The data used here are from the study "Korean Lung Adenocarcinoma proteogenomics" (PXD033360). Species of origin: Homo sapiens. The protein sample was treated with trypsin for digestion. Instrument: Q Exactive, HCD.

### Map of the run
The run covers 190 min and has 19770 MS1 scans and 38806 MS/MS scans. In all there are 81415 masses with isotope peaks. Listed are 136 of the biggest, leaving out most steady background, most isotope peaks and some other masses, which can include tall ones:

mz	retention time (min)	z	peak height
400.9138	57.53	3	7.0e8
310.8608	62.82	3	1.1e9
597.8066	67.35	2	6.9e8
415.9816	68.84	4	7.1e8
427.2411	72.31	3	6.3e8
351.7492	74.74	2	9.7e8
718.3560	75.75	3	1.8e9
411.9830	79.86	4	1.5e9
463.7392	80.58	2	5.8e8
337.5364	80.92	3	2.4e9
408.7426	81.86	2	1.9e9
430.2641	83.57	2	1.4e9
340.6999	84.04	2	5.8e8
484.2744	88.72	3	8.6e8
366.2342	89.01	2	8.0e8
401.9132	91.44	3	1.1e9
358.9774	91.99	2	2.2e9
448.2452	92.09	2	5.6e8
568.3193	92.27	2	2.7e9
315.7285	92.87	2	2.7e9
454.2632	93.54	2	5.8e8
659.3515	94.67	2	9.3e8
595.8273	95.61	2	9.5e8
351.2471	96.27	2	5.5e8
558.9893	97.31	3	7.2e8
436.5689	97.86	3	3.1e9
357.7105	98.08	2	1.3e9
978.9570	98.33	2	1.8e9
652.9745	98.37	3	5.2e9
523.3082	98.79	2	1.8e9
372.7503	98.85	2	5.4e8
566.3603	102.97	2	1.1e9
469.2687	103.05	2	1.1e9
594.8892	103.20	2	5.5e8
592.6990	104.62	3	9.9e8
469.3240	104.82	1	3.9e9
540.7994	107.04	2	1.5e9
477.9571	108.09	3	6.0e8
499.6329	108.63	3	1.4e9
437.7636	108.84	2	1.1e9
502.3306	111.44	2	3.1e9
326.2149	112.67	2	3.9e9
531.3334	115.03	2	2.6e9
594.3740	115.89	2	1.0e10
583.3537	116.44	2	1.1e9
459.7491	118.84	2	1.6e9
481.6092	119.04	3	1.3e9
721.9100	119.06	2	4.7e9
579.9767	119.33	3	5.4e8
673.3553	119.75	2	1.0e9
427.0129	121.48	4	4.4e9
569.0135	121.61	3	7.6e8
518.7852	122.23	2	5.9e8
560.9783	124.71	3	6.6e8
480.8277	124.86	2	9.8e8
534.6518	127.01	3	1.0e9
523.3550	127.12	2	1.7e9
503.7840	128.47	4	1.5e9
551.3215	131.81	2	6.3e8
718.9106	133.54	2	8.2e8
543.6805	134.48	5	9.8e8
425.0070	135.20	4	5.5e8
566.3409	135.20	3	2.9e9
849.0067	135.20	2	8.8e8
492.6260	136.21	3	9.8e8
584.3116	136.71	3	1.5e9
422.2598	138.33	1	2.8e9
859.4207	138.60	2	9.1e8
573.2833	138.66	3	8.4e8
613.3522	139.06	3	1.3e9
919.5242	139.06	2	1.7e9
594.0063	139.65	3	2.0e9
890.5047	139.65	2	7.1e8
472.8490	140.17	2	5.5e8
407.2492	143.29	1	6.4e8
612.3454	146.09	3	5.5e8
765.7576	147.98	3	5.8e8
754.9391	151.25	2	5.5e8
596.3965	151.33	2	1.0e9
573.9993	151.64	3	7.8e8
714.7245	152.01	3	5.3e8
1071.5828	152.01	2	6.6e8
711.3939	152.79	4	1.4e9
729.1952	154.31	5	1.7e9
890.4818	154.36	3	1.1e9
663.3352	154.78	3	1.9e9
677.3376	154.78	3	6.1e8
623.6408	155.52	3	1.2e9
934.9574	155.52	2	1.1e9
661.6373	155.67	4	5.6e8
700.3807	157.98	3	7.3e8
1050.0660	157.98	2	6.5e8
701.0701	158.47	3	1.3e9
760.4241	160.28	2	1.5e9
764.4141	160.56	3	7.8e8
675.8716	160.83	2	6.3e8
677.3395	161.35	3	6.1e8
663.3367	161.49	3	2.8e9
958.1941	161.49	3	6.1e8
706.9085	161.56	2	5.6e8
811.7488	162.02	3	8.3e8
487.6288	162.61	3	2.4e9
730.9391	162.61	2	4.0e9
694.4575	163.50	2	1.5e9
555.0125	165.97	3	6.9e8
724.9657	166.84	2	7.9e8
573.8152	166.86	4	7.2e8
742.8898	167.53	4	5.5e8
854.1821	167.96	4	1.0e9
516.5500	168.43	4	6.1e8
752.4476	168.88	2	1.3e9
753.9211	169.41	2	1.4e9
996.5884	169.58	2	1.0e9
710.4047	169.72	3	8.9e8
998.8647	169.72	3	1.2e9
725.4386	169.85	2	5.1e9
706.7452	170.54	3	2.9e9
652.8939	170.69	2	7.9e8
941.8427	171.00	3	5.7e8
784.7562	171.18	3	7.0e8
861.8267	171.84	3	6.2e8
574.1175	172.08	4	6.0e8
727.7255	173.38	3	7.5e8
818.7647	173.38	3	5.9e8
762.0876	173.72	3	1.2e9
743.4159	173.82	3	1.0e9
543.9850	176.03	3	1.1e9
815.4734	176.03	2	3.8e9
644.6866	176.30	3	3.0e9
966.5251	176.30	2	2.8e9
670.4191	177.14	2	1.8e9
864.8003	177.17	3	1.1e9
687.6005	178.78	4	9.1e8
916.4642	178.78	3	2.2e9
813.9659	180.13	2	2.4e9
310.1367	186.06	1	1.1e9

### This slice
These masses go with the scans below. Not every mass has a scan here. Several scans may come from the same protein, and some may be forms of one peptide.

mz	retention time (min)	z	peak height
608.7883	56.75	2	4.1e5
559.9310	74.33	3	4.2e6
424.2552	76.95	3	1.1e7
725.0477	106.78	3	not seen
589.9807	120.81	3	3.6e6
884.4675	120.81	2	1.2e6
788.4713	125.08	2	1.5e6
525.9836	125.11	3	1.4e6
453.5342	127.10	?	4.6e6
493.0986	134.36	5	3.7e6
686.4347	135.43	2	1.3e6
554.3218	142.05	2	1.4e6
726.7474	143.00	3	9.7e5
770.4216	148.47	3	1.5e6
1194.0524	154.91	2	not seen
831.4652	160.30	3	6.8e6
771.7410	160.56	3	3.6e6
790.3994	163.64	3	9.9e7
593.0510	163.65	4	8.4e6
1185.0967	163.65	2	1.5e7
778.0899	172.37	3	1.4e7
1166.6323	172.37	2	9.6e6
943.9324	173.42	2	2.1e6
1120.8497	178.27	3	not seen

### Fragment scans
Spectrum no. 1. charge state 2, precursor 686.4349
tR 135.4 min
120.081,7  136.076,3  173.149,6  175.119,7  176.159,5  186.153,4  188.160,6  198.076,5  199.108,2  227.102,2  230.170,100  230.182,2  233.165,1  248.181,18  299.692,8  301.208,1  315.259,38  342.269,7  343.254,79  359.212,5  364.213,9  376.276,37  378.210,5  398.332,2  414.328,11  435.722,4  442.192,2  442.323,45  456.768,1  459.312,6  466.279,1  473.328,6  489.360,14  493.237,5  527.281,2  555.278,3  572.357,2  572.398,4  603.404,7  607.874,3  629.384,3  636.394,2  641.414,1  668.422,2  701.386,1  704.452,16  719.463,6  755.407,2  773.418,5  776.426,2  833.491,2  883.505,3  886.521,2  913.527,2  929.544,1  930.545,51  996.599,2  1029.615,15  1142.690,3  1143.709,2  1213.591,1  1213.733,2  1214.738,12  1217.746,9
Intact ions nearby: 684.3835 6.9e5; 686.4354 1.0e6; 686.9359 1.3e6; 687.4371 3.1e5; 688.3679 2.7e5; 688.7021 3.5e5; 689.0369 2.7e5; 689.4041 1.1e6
Top hit: [+229.1629]-IVPETNLK[+229.1629] 99%
Source protein: Divergent protein kinase domain 1A (DIPK1A, Q5T7M9)
Annotated peaks:
199.108	internal PE-CO
227.102	internal PE
230.170	whole tag
315.259	a(1)
343.254	b(1)
376.276	y(1)
414.328	a(2)
442.192	internal PETN
442.323	b(2)
456.768	y(6)-H2O 2+
489.360	y(2)
555.278	internal PETNL
603.404	y(3)
668.422	b(4)
704.452	y(4)
833.491	y(5)
883.505	b(6)
913.527	y(6)-NH3
930.545	y(6)
996.599	b(7)
1029.615	y(7)

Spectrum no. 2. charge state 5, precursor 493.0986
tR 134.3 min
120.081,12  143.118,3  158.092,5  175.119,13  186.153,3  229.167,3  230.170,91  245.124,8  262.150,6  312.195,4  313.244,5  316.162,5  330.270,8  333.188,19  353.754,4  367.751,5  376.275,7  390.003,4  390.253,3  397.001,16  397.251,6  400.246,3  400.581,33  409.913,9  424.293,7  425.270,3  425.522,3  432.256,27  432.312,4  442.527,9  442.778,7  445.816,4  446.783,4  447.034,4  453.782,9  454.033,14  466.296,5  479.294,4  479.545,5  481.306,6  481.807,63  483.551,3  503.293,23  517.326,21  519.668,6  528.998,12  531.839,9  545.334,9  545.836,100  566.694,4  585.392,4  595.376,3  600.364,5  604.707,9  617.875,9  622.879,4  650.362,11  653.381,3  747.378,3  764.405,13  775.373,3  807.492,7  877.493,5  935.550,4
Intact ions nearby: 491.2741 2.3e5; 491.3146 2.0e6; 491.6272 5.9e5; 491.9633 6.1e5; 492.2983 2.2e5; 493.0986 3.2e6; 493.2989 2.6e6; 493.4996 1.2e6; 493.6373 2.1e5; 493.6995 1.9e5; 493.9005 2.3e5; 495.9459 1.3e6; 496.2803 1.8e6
Top hit: [+229.1629]-K[+229.1629]FLDAGHK[+229.1629]LNFAVASR 99%
Source protein: Protein disulfide-isomerase A3 (PDIA3, P30101)
Annotated peaks:
120.081	immonium F
158.092	y(1)-NH3
175.119	y(1)
230.170	whole tag
245.124	y(2)-NH3
262.150	y(2)
316.162	y(3)-NH3
333.188	y(3)
367.751	b(2) 2+
409.913	b(7) 3+
424.293	b(3) 2+
432.256	y(4)
481.807	b(4) 2+
503.293	y(5)
517.326	b(5) 2+
528.998	b(8) 3+
545.836	b(6) 2+
566.694	b(9) 3+
585.392	internal K[+229.1629]LN
604.707	b(10) 3+
617.875	y(9) 2+
650.362	y(6)
747.378	y(7)-NH3
764.405	y(7)
877.493	y(8)

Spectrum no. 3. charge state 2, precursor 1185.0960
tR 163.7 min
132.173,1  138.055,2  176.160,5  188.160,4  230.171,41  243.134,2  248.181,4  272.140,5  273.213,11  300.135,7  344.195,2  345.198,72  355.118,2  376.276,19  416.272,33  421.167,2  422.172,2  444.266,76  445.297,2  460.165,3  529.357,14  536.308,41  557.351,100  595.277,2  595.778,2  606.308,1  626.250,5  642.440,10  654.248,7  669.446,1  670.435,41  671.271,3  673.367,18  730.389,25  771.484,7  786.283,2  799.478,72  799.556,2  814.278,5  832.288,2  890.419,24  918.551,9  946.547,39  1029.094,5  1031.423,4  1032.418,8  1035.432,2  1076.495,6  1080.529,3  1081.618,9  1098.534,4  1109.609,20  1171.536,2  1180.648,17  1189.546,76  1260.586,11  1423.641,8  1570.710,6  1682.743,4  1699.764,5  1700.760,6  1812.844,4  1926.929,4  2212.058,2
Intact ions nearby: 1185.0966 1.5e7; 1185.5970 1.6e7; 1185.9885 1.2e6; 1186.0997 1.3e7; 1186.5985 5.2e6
Top hit: [+229.1629]-DVLIEFYAP[+15.9949]WC[+57.0215]GHC[+57.0215]K[+229.1629] 85%
Source protein: Protein disulfide-isomerase A3 (PDIA3, P30101) (or a close relative)
Annotated peaks:
230.171	whole tag
243.134	internal IE
272.140	internal P[+15.9949]W-CO
300.135	internal P[+15.9949]W
345.198	b(1)
355.118	internal C[+57.0215]GH
376.276	y(1)
416.272	a(2)
444.266	b(2)
460.165	internal P[+15.9949]WC[+57.0215]
529.357	a(3)
536.308	y(2)
557.351	b(3)
595.277	y(7) 2+
595.778	y(7) 2+ M+1
642.440	a(4)
654.248	internal P[+15.9949]WC[+57.0215]GH
670.435	b(4)
673.367	y(3)
730.389	y(4)
771.484	a(5)
799.478	b(5)
814.278	internal P[+15.9949]WC[+57.0215]GHC[+57.0215]
890.419	y(5)
918.551	a(6)
946.547	b(6)
1076.495	y(6)
1081.618	a(7)
1109.609	b(7)
1180.648	b(8)
1189.546	y(7)
1260.586	y(8)
1423.641	y(9)
1570.710	y(10)
1682.743	y(11)-NH3
1699.764	y(11)
1700.760	y(11) M+1
1812.844	y(12)

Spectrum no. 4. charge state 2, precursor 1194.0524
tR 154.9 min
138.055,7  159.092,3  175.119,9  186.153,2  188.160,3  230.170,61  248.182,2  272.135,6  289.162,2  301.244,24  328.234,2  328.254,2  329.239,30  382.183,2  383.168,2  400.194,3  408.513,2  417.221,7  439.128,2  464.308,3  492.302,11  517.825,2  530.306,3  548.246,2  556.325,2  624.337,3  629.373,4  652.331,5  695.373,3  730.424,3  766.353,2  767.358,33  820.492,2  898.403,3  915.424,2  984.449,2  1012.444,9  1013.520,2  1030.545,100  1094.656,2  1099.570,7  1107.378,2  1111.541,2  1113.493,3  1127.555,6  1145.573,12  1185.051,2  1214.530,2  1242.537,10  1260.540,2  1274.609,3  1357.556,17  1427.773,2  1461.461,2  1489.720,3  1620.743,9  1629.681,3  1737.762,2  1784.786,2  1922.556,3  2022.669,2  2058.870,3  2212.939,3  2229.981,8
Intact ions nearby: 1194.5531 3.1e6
Top hit: [+229.1629]-VYC[+57.0215]DMNTEN[+0.9840]GGWTVIQNR 99%
Source protein: Fibrinogen beta chain (FGB, P02675)
Annotated peaks:
159.092	immonium W
175.119	y(1)
230.170	whole tag
272.135	y(2)-NH3
289.162	y(2)
301.244	a(1)
329.239	b(1)
400.194	y(3)-NH3
417.221	y(3)
439.128	internal YC[+57.0215]D
464.308	a(2)
492.302	b(2)
530.306	y(4)
624.337	a(3)
629.373	y(5)
652.331	b(3)
730.424	y(6)
767.358	b(4)
898.403	b(5)
984.449	a(6)
1012.444	b(6)
1013.520	y(9)-NH3
1030.545	y(9)
1113.493	b(7)
1127.555	y(10)-H2O
1145.573	y(10)
1185.051	prec-H2O 2+
1242.537	b(8)
1274.609	y(11)
1357.556	b(9)
1489.720	y(13)
1620.743	y(14)
2058.870	y(17)

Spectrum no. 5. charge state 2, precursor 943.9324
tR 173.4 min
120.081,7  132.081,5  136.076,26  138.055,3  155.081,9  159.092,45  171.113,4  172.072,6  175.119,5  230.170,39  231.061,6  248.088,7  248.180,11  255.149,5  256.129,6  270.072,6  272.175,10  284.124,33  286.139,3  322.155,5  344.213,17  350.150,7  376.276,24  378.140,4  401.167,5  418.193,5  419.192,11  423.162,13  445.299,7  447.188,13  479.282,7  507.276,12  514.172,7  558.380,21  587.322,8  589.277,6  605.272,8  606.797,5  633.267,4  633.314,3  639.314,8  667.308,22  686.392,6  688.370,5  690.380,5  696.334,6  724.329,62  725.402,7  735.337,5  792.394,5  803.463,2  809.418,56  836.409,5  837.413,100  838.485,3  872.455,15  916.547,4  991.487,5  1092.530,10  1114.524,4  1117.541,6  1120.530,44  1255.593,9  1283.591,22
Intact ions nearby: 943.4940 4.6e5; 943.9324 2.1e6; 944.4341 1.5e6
Top hit: [+229.1629]-NYC[+57.0215]GLPGEYWLGND 99%
Source protein: Fibrinogen beta chain (FGB, P02675)
Annotated peaks:
136.076	immonium Y
155.081	internal PG
159.092	immonium W
171.113	internal GL
172.072	internal GN
230.170	whole tag
231.061	y(2)-NH3
248.088	y(2)
284.124	internal PGE
322.155	internal YW-CO
344.213	b(1)
350.150	internal YW
401.167	y(4)-NH3
418.193	y(4)
447.188	internal PGEY
479.282	a(2)
507.276	b(2)
633.267	internal PGEYW
639.314	a(3)
667.308	b(3)
696.334	a(4)
724.329	b(4)
809.418	a(5)
837.413	b(5)
991.487	b(7)
1092.530	a(8)
1120.530	b(8)
1255.593	a(9)
1283.591	b(9)

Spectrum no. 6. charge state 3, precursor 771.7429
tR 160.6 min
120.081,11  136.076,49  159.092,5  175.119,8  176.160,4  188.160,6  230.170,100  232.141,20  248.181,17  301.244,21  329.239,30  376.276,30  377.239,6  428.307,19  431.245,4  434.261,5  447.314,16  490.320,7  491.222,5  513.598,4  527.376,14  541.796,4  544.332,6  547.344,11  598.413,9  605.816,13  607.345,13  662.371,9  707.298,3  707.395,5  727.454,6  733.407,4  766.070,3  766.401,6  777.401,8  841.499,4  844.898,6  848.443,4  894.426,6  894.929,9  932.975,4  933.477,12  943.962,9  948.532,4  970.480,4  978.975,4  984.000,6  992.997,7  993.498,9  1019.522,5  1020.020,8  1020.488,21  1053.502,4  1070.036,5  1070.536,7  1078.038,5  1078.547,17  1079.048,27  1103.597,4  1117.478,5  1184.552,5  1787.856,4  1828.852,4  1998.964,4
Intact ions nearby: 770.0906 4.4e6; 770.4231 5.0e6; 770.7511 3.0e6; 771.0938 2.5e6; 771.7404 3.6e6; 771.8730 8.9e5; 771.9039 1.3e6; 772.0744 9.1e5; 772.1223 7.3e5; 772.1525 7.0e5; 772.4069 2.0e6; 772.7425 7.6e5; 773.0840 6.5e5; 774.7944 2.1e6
Top hit: [+229.1629]-VVVAENFDEIVNNENK[+229.1629] + a sodium ion in place of a proton (+21.982 Da) (site open) 90%
Source protein: Protein disulfide-isomerase A3 (PDIA3, P30101)
Annotated peaks:
120.081	immonium F
230.170	whole tag
301.244	a(1)
329.239	b(1)
376.276	y(1)
428.307	b(2)
490.320	y(2)
527.376	b(3)
598.413	b(4)
605.816	y(8) 2+
727.454	b(5)
766.070	prec-NH3 3+
766.401	prec-NH3 3+ M+1
841.499	b(6)
992.997	y(15) 2+
993.498	y(15) 2+ M+1
1103.597	b(8)

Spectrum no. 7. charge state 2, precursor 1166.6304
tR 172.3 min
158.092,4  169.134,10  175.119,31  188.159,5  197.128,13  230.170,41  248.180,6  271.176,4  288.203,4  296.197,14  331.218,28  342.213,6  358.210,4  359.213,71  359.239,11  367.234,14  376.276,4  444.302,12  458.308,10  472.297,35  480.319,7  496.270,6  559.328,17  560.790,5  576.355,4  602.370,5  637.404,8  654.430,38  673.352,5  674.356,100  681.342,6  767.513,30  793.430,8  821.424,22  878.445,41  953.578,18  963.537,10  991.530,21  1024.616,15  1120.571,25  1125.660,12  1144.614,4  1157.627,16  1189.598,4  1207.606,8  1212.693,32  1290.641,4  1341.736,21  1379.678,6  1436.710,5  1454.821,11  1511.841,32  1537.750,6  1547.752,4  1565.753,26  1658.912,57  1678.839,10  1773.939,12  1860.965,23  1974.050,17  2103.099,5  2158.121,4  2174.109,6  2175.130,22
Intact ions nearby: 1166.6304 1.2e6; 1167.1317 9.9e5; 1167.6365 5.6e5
Top hit: [+229.1629]-ELSDFGLESTAGEIPVVAIR 99%
Source protein: Protein disulfide-isomerase A3 (PDIA3, P30101)
Annotated peaks:
158.092	y(1)-NH3
169.134	internal PV-CO
175.119	y(1)
197.128	internal PV
230.170	whole tag
271.176	y(2)-NH3
288.203	y(2)
296.197	internal PVV
331.218	a(1)
342.213	y(3)-NH3
359.213	b(1)
359.239	y(3)
367.234	internal PVVA
444.302	a(2)
458.308	y(4)
472.297	b(2)
480.319	internal PVVAI
559.328	b(3)
637.404	y(6)-NH3
654.430	y(6)
674.356	b(4)
767.513	y(7)
793.430	a(5)
821.424	b(5)
878.445	b(6)
953.578	y(9)
963.537	a(7)
991.530	b(7)
1024.616	y(10)
1120.571	b(8)
1125.660	y(11)
1157.627	prec-H2O 2+
1189.598	b(9)-H2O
1207.606	b(9)
1212.693	y(12)
1290.641	b(10)-H2O
1341.736	y(13)
1379.678	b(11)
1436.710	b(12)
1454.821	y(14)
1511.841	y(15)
1537.750	a(13)
1547.752	b(13)-H2O
1565.753	b(13)
1658.912	y(16)
1678.839	b(14)
1773.939	y(17)
1860.965	y(18)

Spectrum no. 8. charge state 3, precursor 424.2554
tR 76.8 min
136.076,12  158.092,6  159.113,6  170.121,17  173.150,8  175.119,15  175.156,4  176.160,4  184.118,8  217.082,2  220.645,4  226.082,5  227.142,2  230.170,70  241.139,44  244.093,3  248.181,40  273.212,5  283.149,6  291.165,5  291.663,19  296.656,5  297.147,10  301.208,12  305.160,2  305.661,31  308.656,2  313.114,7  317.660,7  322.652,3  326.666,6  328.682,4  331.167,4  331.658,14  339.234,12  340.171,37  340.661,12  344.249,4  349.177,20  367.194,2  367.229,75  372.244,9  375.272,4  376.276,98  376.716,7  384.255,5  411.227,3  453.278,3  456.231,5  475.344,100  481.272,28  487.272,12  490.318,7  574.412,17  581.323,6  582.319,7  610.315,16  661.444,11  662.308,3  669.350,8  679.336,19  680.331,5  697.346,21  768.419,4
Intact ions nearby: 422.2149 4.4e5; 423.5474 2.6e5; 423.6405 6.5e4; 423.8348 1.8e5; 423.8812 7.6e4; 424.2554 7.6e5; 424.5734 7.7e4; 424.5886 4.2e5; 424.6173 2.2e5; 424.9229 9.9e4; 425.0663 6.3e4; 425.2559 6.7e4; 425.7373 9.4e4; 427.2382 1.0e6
Top hit: [+229.1629]-HNESVVK[+229.1629] 99%
Source protein: 26S proteasome non-ATPase regulatory subunit 14 (PSMD14, O00487)
Annotated peaks:
184.118	b(1) 2+
217.082	internal ES
226.082	internal NE-H2O
230.170	whole tag
241.139	b(2) 2+
244.093	internal NE
296.656	b(3)-H2O 2+
297.147	b(3)-NH3 2+
305.661	b(3) 2+
339.234	a(1)
340.171	b(4)-H2O 2+
340.661	b(4)-NH3 2+
349.177	b(4) 2+
367.229	b(1)
376.276	y(1)
453.278	a(2)
475.344	y(2)
481.272	b(2)
574.412	y(3)
582.319	a(3)
610.315	b(3)
661.444	y(4)
669.350	a(4)
679.336	b(4)-H2O
697.346	b(4)

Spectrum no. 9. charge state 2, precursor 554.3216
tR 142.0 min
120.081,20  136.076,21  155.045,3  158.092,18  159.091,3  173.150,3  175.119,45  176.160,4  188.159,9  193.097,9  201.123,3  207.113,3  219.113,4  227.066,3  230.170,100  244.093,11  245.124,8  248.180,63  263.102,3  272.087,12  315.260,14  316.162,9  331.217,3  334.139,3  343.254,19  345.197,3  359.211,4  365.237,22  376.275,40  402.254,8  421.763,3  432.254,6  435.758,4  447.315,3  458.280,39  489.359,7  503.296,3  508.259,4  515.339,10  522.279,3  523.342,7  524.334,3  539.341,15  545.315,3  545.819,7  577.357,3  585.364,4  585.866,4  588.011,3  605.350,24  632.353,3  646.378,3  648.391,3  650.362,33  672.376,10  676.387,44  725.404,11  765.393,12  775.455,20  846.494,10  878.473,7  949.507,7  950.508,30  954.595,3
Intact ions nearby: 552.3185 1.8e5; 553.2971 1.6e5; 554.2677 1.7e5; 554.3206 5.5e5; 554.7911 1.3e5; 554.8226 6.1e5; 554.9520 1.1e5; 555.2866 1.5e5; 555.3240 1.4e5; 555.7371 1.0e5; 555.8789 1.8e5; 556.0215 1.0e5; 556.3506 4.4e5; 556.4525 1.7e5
Compared with scan 2, this peptide measures about 1353.83 Da lighter. Shared peaks include that scan's y(1), y(4), y(5) and y(6).
Top hit: [+229.1629]-LN[+0.9840]FAVASR 99%
Source protein: Protein disulfide-isomerase A3 (PDIA3, P30101)
Annotated peaks:
120.081	immonium F
158.092	y(1)-NH3
175.119	y(1)
219.113	internal FA
230.170	whole tag
245.124	y(2)-NH3
263.102	internal N[+0.9840]F
315.260	a(1)
316.162	y(3)-NH3
334.139	internal N[+0.9840]FA
343.254	b(1)
432.254	y(4)
458.280	b(2)
503.296	y(5)
545.315	prec-H2O 2+
577.357	a(3)
605.350	b(3)
632.353	y(6)-H2O
648.391	a(4)
650.362	y(6)
676.387	b(4)
765.393	y(7)
775.455	b(5)
846.494	b(6)

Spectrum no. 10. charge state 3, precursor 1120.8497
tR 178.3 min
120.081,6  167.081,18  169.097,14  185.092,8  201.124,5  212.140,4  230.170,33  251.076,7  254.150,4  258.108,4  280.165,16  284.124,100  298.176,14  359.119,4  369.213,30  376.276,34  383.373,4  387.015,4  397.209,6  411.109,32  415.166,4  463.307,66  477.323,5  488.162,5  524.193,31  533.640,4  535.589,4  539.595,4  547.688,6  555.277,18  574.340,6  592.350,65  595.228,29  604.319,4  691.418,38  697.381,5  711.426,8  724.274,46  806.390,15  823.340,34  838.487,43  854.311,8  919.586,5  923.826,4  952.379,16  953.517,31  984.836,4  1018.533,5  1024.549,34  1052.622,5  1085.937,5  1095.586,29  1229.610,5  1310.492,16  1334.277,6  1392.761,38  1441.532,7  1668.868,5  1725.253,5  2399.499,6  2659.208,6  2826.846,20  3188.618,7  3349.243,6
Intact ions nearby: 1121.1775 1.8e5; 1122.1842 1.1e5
Top hit: no confident match

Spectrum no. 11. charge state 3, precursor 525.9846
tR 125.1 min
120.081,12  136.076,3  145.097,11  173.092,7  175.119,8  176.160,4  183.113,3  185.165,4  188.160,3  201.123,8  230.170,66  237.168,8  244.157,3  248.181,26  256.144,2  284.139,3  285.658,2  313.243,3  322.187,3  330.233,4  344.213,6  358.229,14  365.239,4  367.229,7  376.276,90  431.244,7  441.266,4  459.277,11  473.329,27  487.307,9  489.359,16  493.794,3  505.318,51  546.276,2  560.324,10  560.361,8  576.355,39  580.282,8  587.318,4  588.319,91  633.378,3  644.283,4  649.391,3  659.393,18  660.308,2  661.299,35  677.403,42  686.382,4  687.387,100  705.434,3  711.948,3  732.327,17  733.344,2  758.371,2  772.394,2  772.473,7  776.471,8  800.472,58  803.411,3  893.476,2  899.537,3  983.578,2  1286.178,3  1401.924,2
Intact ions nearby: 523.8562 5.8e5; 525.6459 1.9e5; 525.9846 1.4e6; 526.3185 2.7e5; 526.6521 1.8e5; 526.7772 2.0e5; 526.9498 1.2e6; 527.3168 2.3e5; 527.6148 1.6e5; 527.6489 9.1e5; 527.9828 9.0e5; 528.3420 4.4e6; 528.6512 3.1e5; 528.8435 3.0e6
Top hit: [+229.1629]-QTEVLVTAEK[+229.1629] 99%
Source protein: Protein angel homolog 2 (ANGEL2, Q5VTE6)
Annotated peaks:
145.097	internal TA-CO
173.092	internal TA
183.113	internal VT-H2O
201.123	internal VT
230.170	whole tag
244.157	y(2)-H2O 2+
330.233	a(1)
358.229	b(1)
376.276	y(1)
441.266	b(2)-H2O
459.277	b(2)
487.307	y(2)-H2O
505.318	y(2)
560.324	a(3)
576.355	y(3)
588.319	b(3)
659.393	y(4)-H2O
677.403	y(4)
687.387	b(4)
772.473	a(5)
776.471	y(5)
800.472	b(5)
899.537	b(6)

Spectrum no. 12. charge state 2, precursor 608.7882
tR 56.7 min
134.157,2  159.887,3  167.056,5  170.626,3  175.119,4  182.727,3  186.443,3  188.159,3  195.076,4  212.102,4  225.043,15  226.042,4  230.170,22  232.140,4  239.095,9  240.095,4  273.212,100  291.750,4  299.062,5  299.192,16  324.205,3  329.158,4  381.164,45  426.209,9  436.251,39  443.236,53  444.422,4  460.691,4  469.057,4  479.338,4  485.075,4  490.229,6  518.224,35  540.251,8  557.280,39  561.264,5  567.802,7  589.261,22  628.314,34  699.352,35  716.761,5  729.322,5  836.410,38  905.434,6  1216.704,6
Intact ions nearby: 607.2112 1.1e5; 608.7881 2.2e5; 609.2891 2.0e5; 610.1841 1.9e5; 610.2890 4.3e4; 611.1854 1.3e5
Top hit: [+229.1629]-C[+47.9847]HAANPNGR 90%
Source protein: Fibrinogen beta chain (FGB, P02675)
Annotated peaks:
175.119	y(1)
212.102	internal NP
230.170	whole tag
232.140	y(2)
329.158	y(3)-NH3
381.164	b(1)
426.209	y(4)-NH3
443.236	y(4)
490.229	a(2)
518.224	b(2)
540.251	y(5)-NH3
557.280	y(5)
561.264	a(3)
589.261	b(3)
628.314	y(6)
699.352	y(7)
836.410	y(8)

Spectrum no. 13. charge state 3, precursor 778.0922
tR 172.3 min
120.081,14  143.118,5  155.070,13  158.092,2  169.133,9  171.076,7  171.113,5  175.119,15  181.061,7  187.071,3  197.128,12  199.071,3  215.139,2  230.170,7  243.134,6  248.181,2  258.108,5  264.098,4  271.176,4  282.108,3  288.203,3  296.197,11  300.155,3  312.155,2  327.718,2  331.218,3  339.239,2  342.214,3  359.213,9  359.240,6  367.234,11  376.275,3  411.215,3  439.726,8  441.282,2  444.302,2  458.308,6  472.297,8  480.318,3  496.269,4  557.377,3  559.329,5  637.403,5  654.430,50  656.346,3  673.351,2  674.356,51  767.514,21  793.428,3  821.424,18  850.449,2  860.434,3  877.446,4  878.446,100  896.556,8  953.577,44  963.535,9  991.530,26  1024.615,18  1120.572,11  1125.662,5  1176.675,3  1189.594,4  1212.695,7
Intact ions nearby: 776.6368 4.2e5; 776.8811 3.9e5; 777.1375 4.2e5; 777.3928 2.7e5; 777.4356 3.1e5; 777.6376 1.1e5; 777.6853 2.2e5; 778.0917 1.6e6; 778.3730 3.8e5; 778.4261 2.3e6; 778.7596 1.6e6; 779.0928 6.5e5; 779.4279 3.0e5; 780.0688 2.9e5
The same neutral mass as scan 7, in a different charge state and at about the same time. Shared peaks include scan 7's y(3), y(4), y(6), y(7), y(9), y(10), y(11) and y(12).
Top hit: [+229.1629]-ELSDFGLESTAGEIPVVAIR 99%
Source protein: Protein disulfide-isomerase A3 (PDIA3, P30101)
Annotated peaks:
120.081	immonium F
143.118	internal GL-CO
158.092	y(1)-NH3
169.133	internal PV-CO
171.113	internal GL
175.119	y(1)
187.071	internal GE
197.128	internal PV
215.139	internal LE-CO
230.170	whole tag
243.134	internal LE
258.108	internal AGE
271.176	y(2)-NH3
288.203	y(2)
296.197	internal PVV
300.155	internal GLE
327.718	y(6) 2+
331.218	a(1)
342.214	y(3)-NH3
359.213	b(1)
359.240	y(3)
367.234	internal PVVA
441.282	y(4)-NH3
444.302	a(2)
458.308	y(4)
472.297	b(2)
480.318	internal PVVAI
557.377	y(5)
559.329	b(3)
637.403	y(6)-NH3
654.430	y(6)
656.346	b(4)-H2O
674.356	b(4)
767.514	y(7)
793.428	a(5)
821.424	b(5)
850.449	a(6)
860.434	b(6)-H2O
878.446	b(6)
896.556	y(8)
953.577	y(9)
963.535	a(7)
991.530	b(7)
1024.615	y(10)
1120.572	b(8)
1125.662	y(11)
1189.594	b(9)-H2O
1212.695	y(12)

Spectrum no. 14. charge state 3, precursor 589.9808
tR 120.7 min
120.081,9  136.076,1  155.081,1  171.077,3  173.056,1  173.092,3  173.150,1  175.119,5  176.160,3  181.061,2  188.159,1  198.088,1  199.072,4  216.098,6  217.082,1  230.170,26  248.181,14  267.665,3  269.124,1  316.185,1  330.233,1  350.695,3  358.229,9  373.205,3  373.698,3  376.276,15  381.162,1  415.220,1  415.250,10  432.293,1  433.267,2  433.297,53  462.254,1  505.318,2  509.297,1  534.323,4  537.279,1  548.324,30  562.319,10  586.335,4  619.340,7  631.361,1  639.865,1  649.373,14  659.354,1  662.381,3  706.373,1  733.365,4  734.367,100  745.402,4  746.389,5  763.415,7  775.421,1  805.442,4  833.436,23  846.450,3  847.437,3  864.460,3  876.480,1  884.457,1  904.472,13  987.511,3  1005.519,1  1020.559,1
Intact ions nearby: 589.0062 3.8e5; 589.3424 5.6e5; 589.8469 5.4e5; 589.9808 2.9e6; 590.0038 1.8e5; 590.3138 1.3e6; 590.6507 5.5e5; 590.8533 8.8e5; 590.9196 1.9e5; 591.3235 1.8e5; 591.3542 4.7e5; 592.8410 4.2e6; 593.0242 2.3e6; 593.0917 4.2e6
Top hit: [+229.1629]-QGFGN[+0.9840]VATNTDGK[+229.1629] 99%
Source protein: Fibrinogen beta chain (FGB, P02675)
Annotated peaks:
120.081	immonium F
155.081	internal AT-H2O
173.056	internal GN[+0.9840]
173.092	internal AT
198.088	internal TN-H2O
199.072	internal TD-H2O
216.098	internal TN
217.082	internal TD
230.170	whole tag
316.185	y(4)-H2O 2+
330.233	a(1)
358.229	b(1)
373.205	y(5)-H2O 2+
373.698	y(5)-NH3 2+
376.276	y(1)
415.250	b(2)
433.297	y(2)
534.323	a(3)
548.324	y(3)
562.319	b(3)
619.340	b(4)
631.361	y(4)-H2O
649.373	y(4)
706.373	a(5)
734.367	b(5)
745.402	y(5)-H2O
746.389	y(5)-NH3
763.415	y(5)
805.442	a(6)
833.436	b(6)
846.450	y(6)-H2O
847.437	y(6)-NH3
864.460	y(6)
876.480	a(7)
904.472	b(7)
987.511	b(8)-H2O
1005.519	b(8)

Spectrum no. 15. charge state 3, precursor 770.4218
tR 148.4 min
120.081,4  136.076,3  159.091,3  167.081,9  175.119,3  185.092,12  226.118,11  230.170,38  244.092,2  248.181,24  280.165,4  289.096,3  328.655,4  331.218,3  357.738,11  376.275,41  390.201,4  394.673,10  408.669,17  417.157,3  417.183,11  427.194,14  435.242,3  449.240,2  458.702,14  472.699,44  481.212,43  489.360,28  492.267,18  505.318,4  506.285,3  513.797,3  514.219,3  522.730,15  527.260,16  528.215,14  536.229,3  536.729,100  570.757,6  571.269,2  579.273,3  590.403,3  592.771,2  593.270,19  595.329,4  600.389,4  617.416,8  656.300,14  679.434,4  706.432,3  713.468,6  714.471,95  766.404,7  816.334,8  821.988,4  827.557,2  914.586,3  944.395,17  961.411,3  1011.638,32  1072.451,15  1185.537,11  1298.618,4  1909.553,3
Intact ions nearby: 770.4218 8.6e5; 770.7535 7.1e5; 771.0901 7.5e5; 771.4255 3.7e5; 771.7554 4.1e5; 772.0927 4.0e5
Top hit: [+229.1629]-C[+57.0215]HEC[+57.0215]QQLLPSIPQLK[+229.1629] 99%
Source protein: Aprataxin (APTX, Q7Z2E3)
Annotated peaks:
167.081	internal PS-H2O
185.092	internal PS
226.118	internal PQ
230.170	whole tag
289.096	internal C[+57.0215]Q
328.655	b(3) 2+
357.738	y(4) 2+
376.275	y(1)
390.201	b(1)
408.669	b(4) 2+
417.157	internal C[+57.0215]QQ
472.699	b(5) 2+
489.360	y(2)
527.260	b(2)
528.215	b(6)-NH3 2+
536.729	b(6) 2+
593.270	b(7) 2+
600.389	y(3)-NH3
617.416	y(3)
656.300	b(3)
714.471	y(4)
816.334	b(4)
827.557	y(5)
914.586	y(6)
944.395	b(5)
1011.638	y(7)
1072.451	b(6)
1185.537	b(7)
1298.618	b(8)

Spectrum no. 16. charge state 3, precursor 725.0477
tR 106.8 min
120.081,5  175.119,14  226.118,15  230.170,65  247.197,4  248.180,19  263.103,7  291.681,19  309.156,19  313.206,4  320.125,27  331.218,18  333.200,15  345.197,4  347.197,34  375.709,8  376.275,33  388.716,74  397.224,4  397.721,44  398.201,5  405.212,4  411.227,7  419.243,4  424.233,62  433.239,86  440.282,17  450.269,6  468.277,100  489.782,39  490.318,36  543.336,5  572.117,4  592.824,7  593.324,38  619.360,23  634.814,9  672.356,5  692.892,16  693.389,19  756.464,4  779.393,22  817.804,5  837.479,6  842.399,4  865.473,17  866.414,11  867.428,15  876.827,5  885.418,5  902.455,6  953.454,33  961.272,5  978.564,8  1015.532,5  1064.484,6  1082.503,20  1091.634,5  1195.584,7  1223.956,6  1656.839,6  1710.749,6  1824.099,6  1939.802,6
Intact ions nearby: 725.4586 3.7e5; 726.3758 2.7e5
Top hit: [+229.1629]-THPQTALLESSC[+57.0215]ENK[+229.1629] 99%
Source protein: Isoform 2 of Matrilin-2 (MATN2, O00339-2) (or a close relative)
Annotated peaks:
226.118	internal PQ
230.170	whole tag
331.218	b(1)
347.197	b(4) 2+
376.275	y(1)
388.716	b(5)-H2O 2+
397.721	b(5) 2+
398.201	internal PQTA
424.233	b(6)-H2O 2+
433.239	b(6) 2+
440.282	a(2)
450.269	b(2)-H2O
468.277	b(2)
489.782	b(7) 2+
490.318	y(2)
619.360	y(3)
693.389	b(4)
779.393	y(4)
837.479	a(6)
865.473	b(6)
866.414	y(5)
953.454	y(6)
978.564	b(7)
1064.484	y(7)-H2O
1082.503	y(7)
1091.634	b(8)
1195.584	y(8)

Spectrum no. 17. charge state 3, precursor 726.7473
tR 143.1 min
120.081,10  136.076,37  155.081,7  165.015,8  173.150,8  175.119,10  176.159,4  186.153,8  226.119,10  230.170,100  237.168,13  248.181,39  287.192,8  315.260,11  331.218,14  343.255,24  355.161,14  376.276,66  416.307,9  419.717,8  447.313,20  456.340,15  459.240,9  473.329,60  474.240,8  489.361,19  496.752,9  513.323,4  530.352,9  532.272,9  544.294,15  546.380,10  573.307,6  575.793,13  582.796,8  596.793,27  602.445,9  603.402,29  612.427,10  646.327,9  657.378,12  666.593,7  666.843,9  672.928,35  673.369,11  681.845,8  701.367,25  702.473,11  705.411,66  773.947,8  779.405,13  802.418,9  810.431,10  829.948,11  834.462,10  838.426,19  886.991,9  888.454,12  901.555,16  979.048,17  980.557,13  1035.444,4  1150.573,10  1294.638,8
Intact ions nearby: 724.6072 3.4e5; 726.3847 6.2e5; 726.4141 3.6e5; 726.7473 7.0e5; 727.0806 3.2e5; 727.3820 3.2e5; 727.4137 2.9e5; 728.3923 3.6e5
Top hit: [+229.1629]-EDVAGHPGAEVALVGGLK[+229.1629] at M+1 99%
Source protein: Protein angel homolog 2 (ANGEL2, Q5VTE6)
Annotated peaks:
226.119	internal PGA
230.170	whole tag
331.218	a(1)
355.161	internal PGAE
376.276	y(1)
419.717	b(6) 2+
459.240	b(7)-H2O 2+
474.240	b(2)
489.361	y(2)
496.752	b(8) 2+
532.272	b(9) 2+
546.380	y(3)
573.307	b(3)
596.793	b(10) 2+
603.402	y(4)
646.327	b(11) 2+
673.369	a(5)
681.845	b(12) 2+
701.367	b(5)
702.473	y(5)
810.431	a(6)
838.426	b(6)

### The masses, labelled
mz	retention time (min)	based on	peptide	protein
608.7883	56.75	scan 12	[+229.1629]-C[+47.9847]HAANPNGR	FGB
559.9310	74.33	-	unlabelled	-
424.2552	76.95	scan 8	[+229.1629]-HNESVVK[+229.1629]	PSMD14
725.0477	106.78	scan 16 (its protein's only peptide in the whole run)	[+229.1629]-THPQTALLESSC[+57.0215]ENK[+229.1629]	MATN2 (or a close relative) (rests on one peptide)
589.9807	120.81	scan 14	[+229.1629]-QGFGN[+0.9840]VATNTDGK[+229.1629]	FGB
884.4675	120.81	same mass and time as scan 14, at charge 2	[+229.1629]-QGFGN[+0.9840]VATNTDGK[+229.1629]	FGB
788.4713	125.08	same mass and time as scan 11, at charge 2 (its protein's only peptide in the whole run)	[+229.1629]-QTEVLVTAEK[+229.1629]	ANGEL2 (rests on one peptide)
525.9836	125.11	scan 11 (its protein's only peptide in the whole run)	[+229.1629]-QTEVLVTAEK[+229.1629]	ANGEL2 (rests on one peptide)
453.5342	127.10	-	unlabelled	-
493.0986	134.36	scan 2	[+229.1629]-K[+229.1629]FLDAGHK[+229.1629]LNFAVASR	PDIA3
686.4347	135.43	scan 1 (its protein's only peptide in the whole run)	[+229.1629]-IVPETNLK[+229.1629]	DIPK1A (rests on one peptide)
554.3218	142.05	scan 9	[+229.1629]-LN[+0.9840]FAVASR	PDIA3
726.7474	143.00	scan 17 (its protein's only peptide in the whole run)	[+229.1629]-EDVAGHPGAEVALVGGLK[+229.1629] at M+1	ANGEL2 (rests on one peptide)
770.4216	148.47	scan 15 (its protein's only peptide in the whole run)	[+229.1629]-C[+57.0215]HEC[+57.0215]QQLLPSIPQLK[+229.1629]	APTX (rests on one peptide)
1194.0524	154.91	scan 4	[+229.1629]-VYC[+57.0215]DMNTEN[+0.9840]GGWTVIQNR	FGB
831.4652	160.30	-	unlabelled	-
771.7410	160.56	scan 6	[+229.1629]-VVVAENFDEIVNNENK[+229.1629], carrying a sodium ion in place of a proton (+21.982 Da) at an undetermined site	PDIA3
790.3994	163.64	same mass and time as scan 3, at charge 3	[+229.1629]-DVLIEFYAP[+15.9949]WC[+57.0215]GHC[+57.0215]K[+229.1629]	PDIA3 (or a close relative)
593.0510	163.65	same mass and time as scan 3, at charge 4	[+229.1629]-DVLIEFYAP[+15.9949]WC[+57.0215]GHC[+57.0215]K[+229.1629]	PDIA3 (or a close relative)
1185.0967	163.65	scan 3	[+229.1629]-DVLIEFYAP[+15.9949]WC[+57.0215]GHC[+57.0215]K[+229.1629]	PDIA3 (or a close relative)
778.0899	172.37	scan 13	[+229.1629]-ELSDFGLESTAGEIPVVAIR	PDIA3
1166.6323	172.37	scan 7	[+229.1629]-ELSDFGLESTAGEIPVVAIR	PDIA3
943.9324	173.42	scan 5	[+229.1629]-NYC[+57.0215]GLPGEYWLGND	FGB
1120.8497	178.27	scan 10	unlabelled	-

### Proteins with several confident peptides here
- Scans 2, 3, 6, 7, 9 and 13: 5 peptides of Protein disulfide-isomerase A3 (PDIA3, P30101). These scans cover residues 289-304, 310-329 and 380-410 of its 505 residues. 1 of the peptides could also come from a close relative.
- Scans 4, 5, 12 and 14: 4 peptides of Fibrinogen beta chain (FGB, P02675). These scans cover residues 268-285, 301-327 and 437-445 of its 491 residues.
- Scans 11 and 17: 2 peptides of Protein angel homolog 2 (ANGEL2, Q5VTE6). These scans cover residues 431-440 and 488-505 of its 544 residues.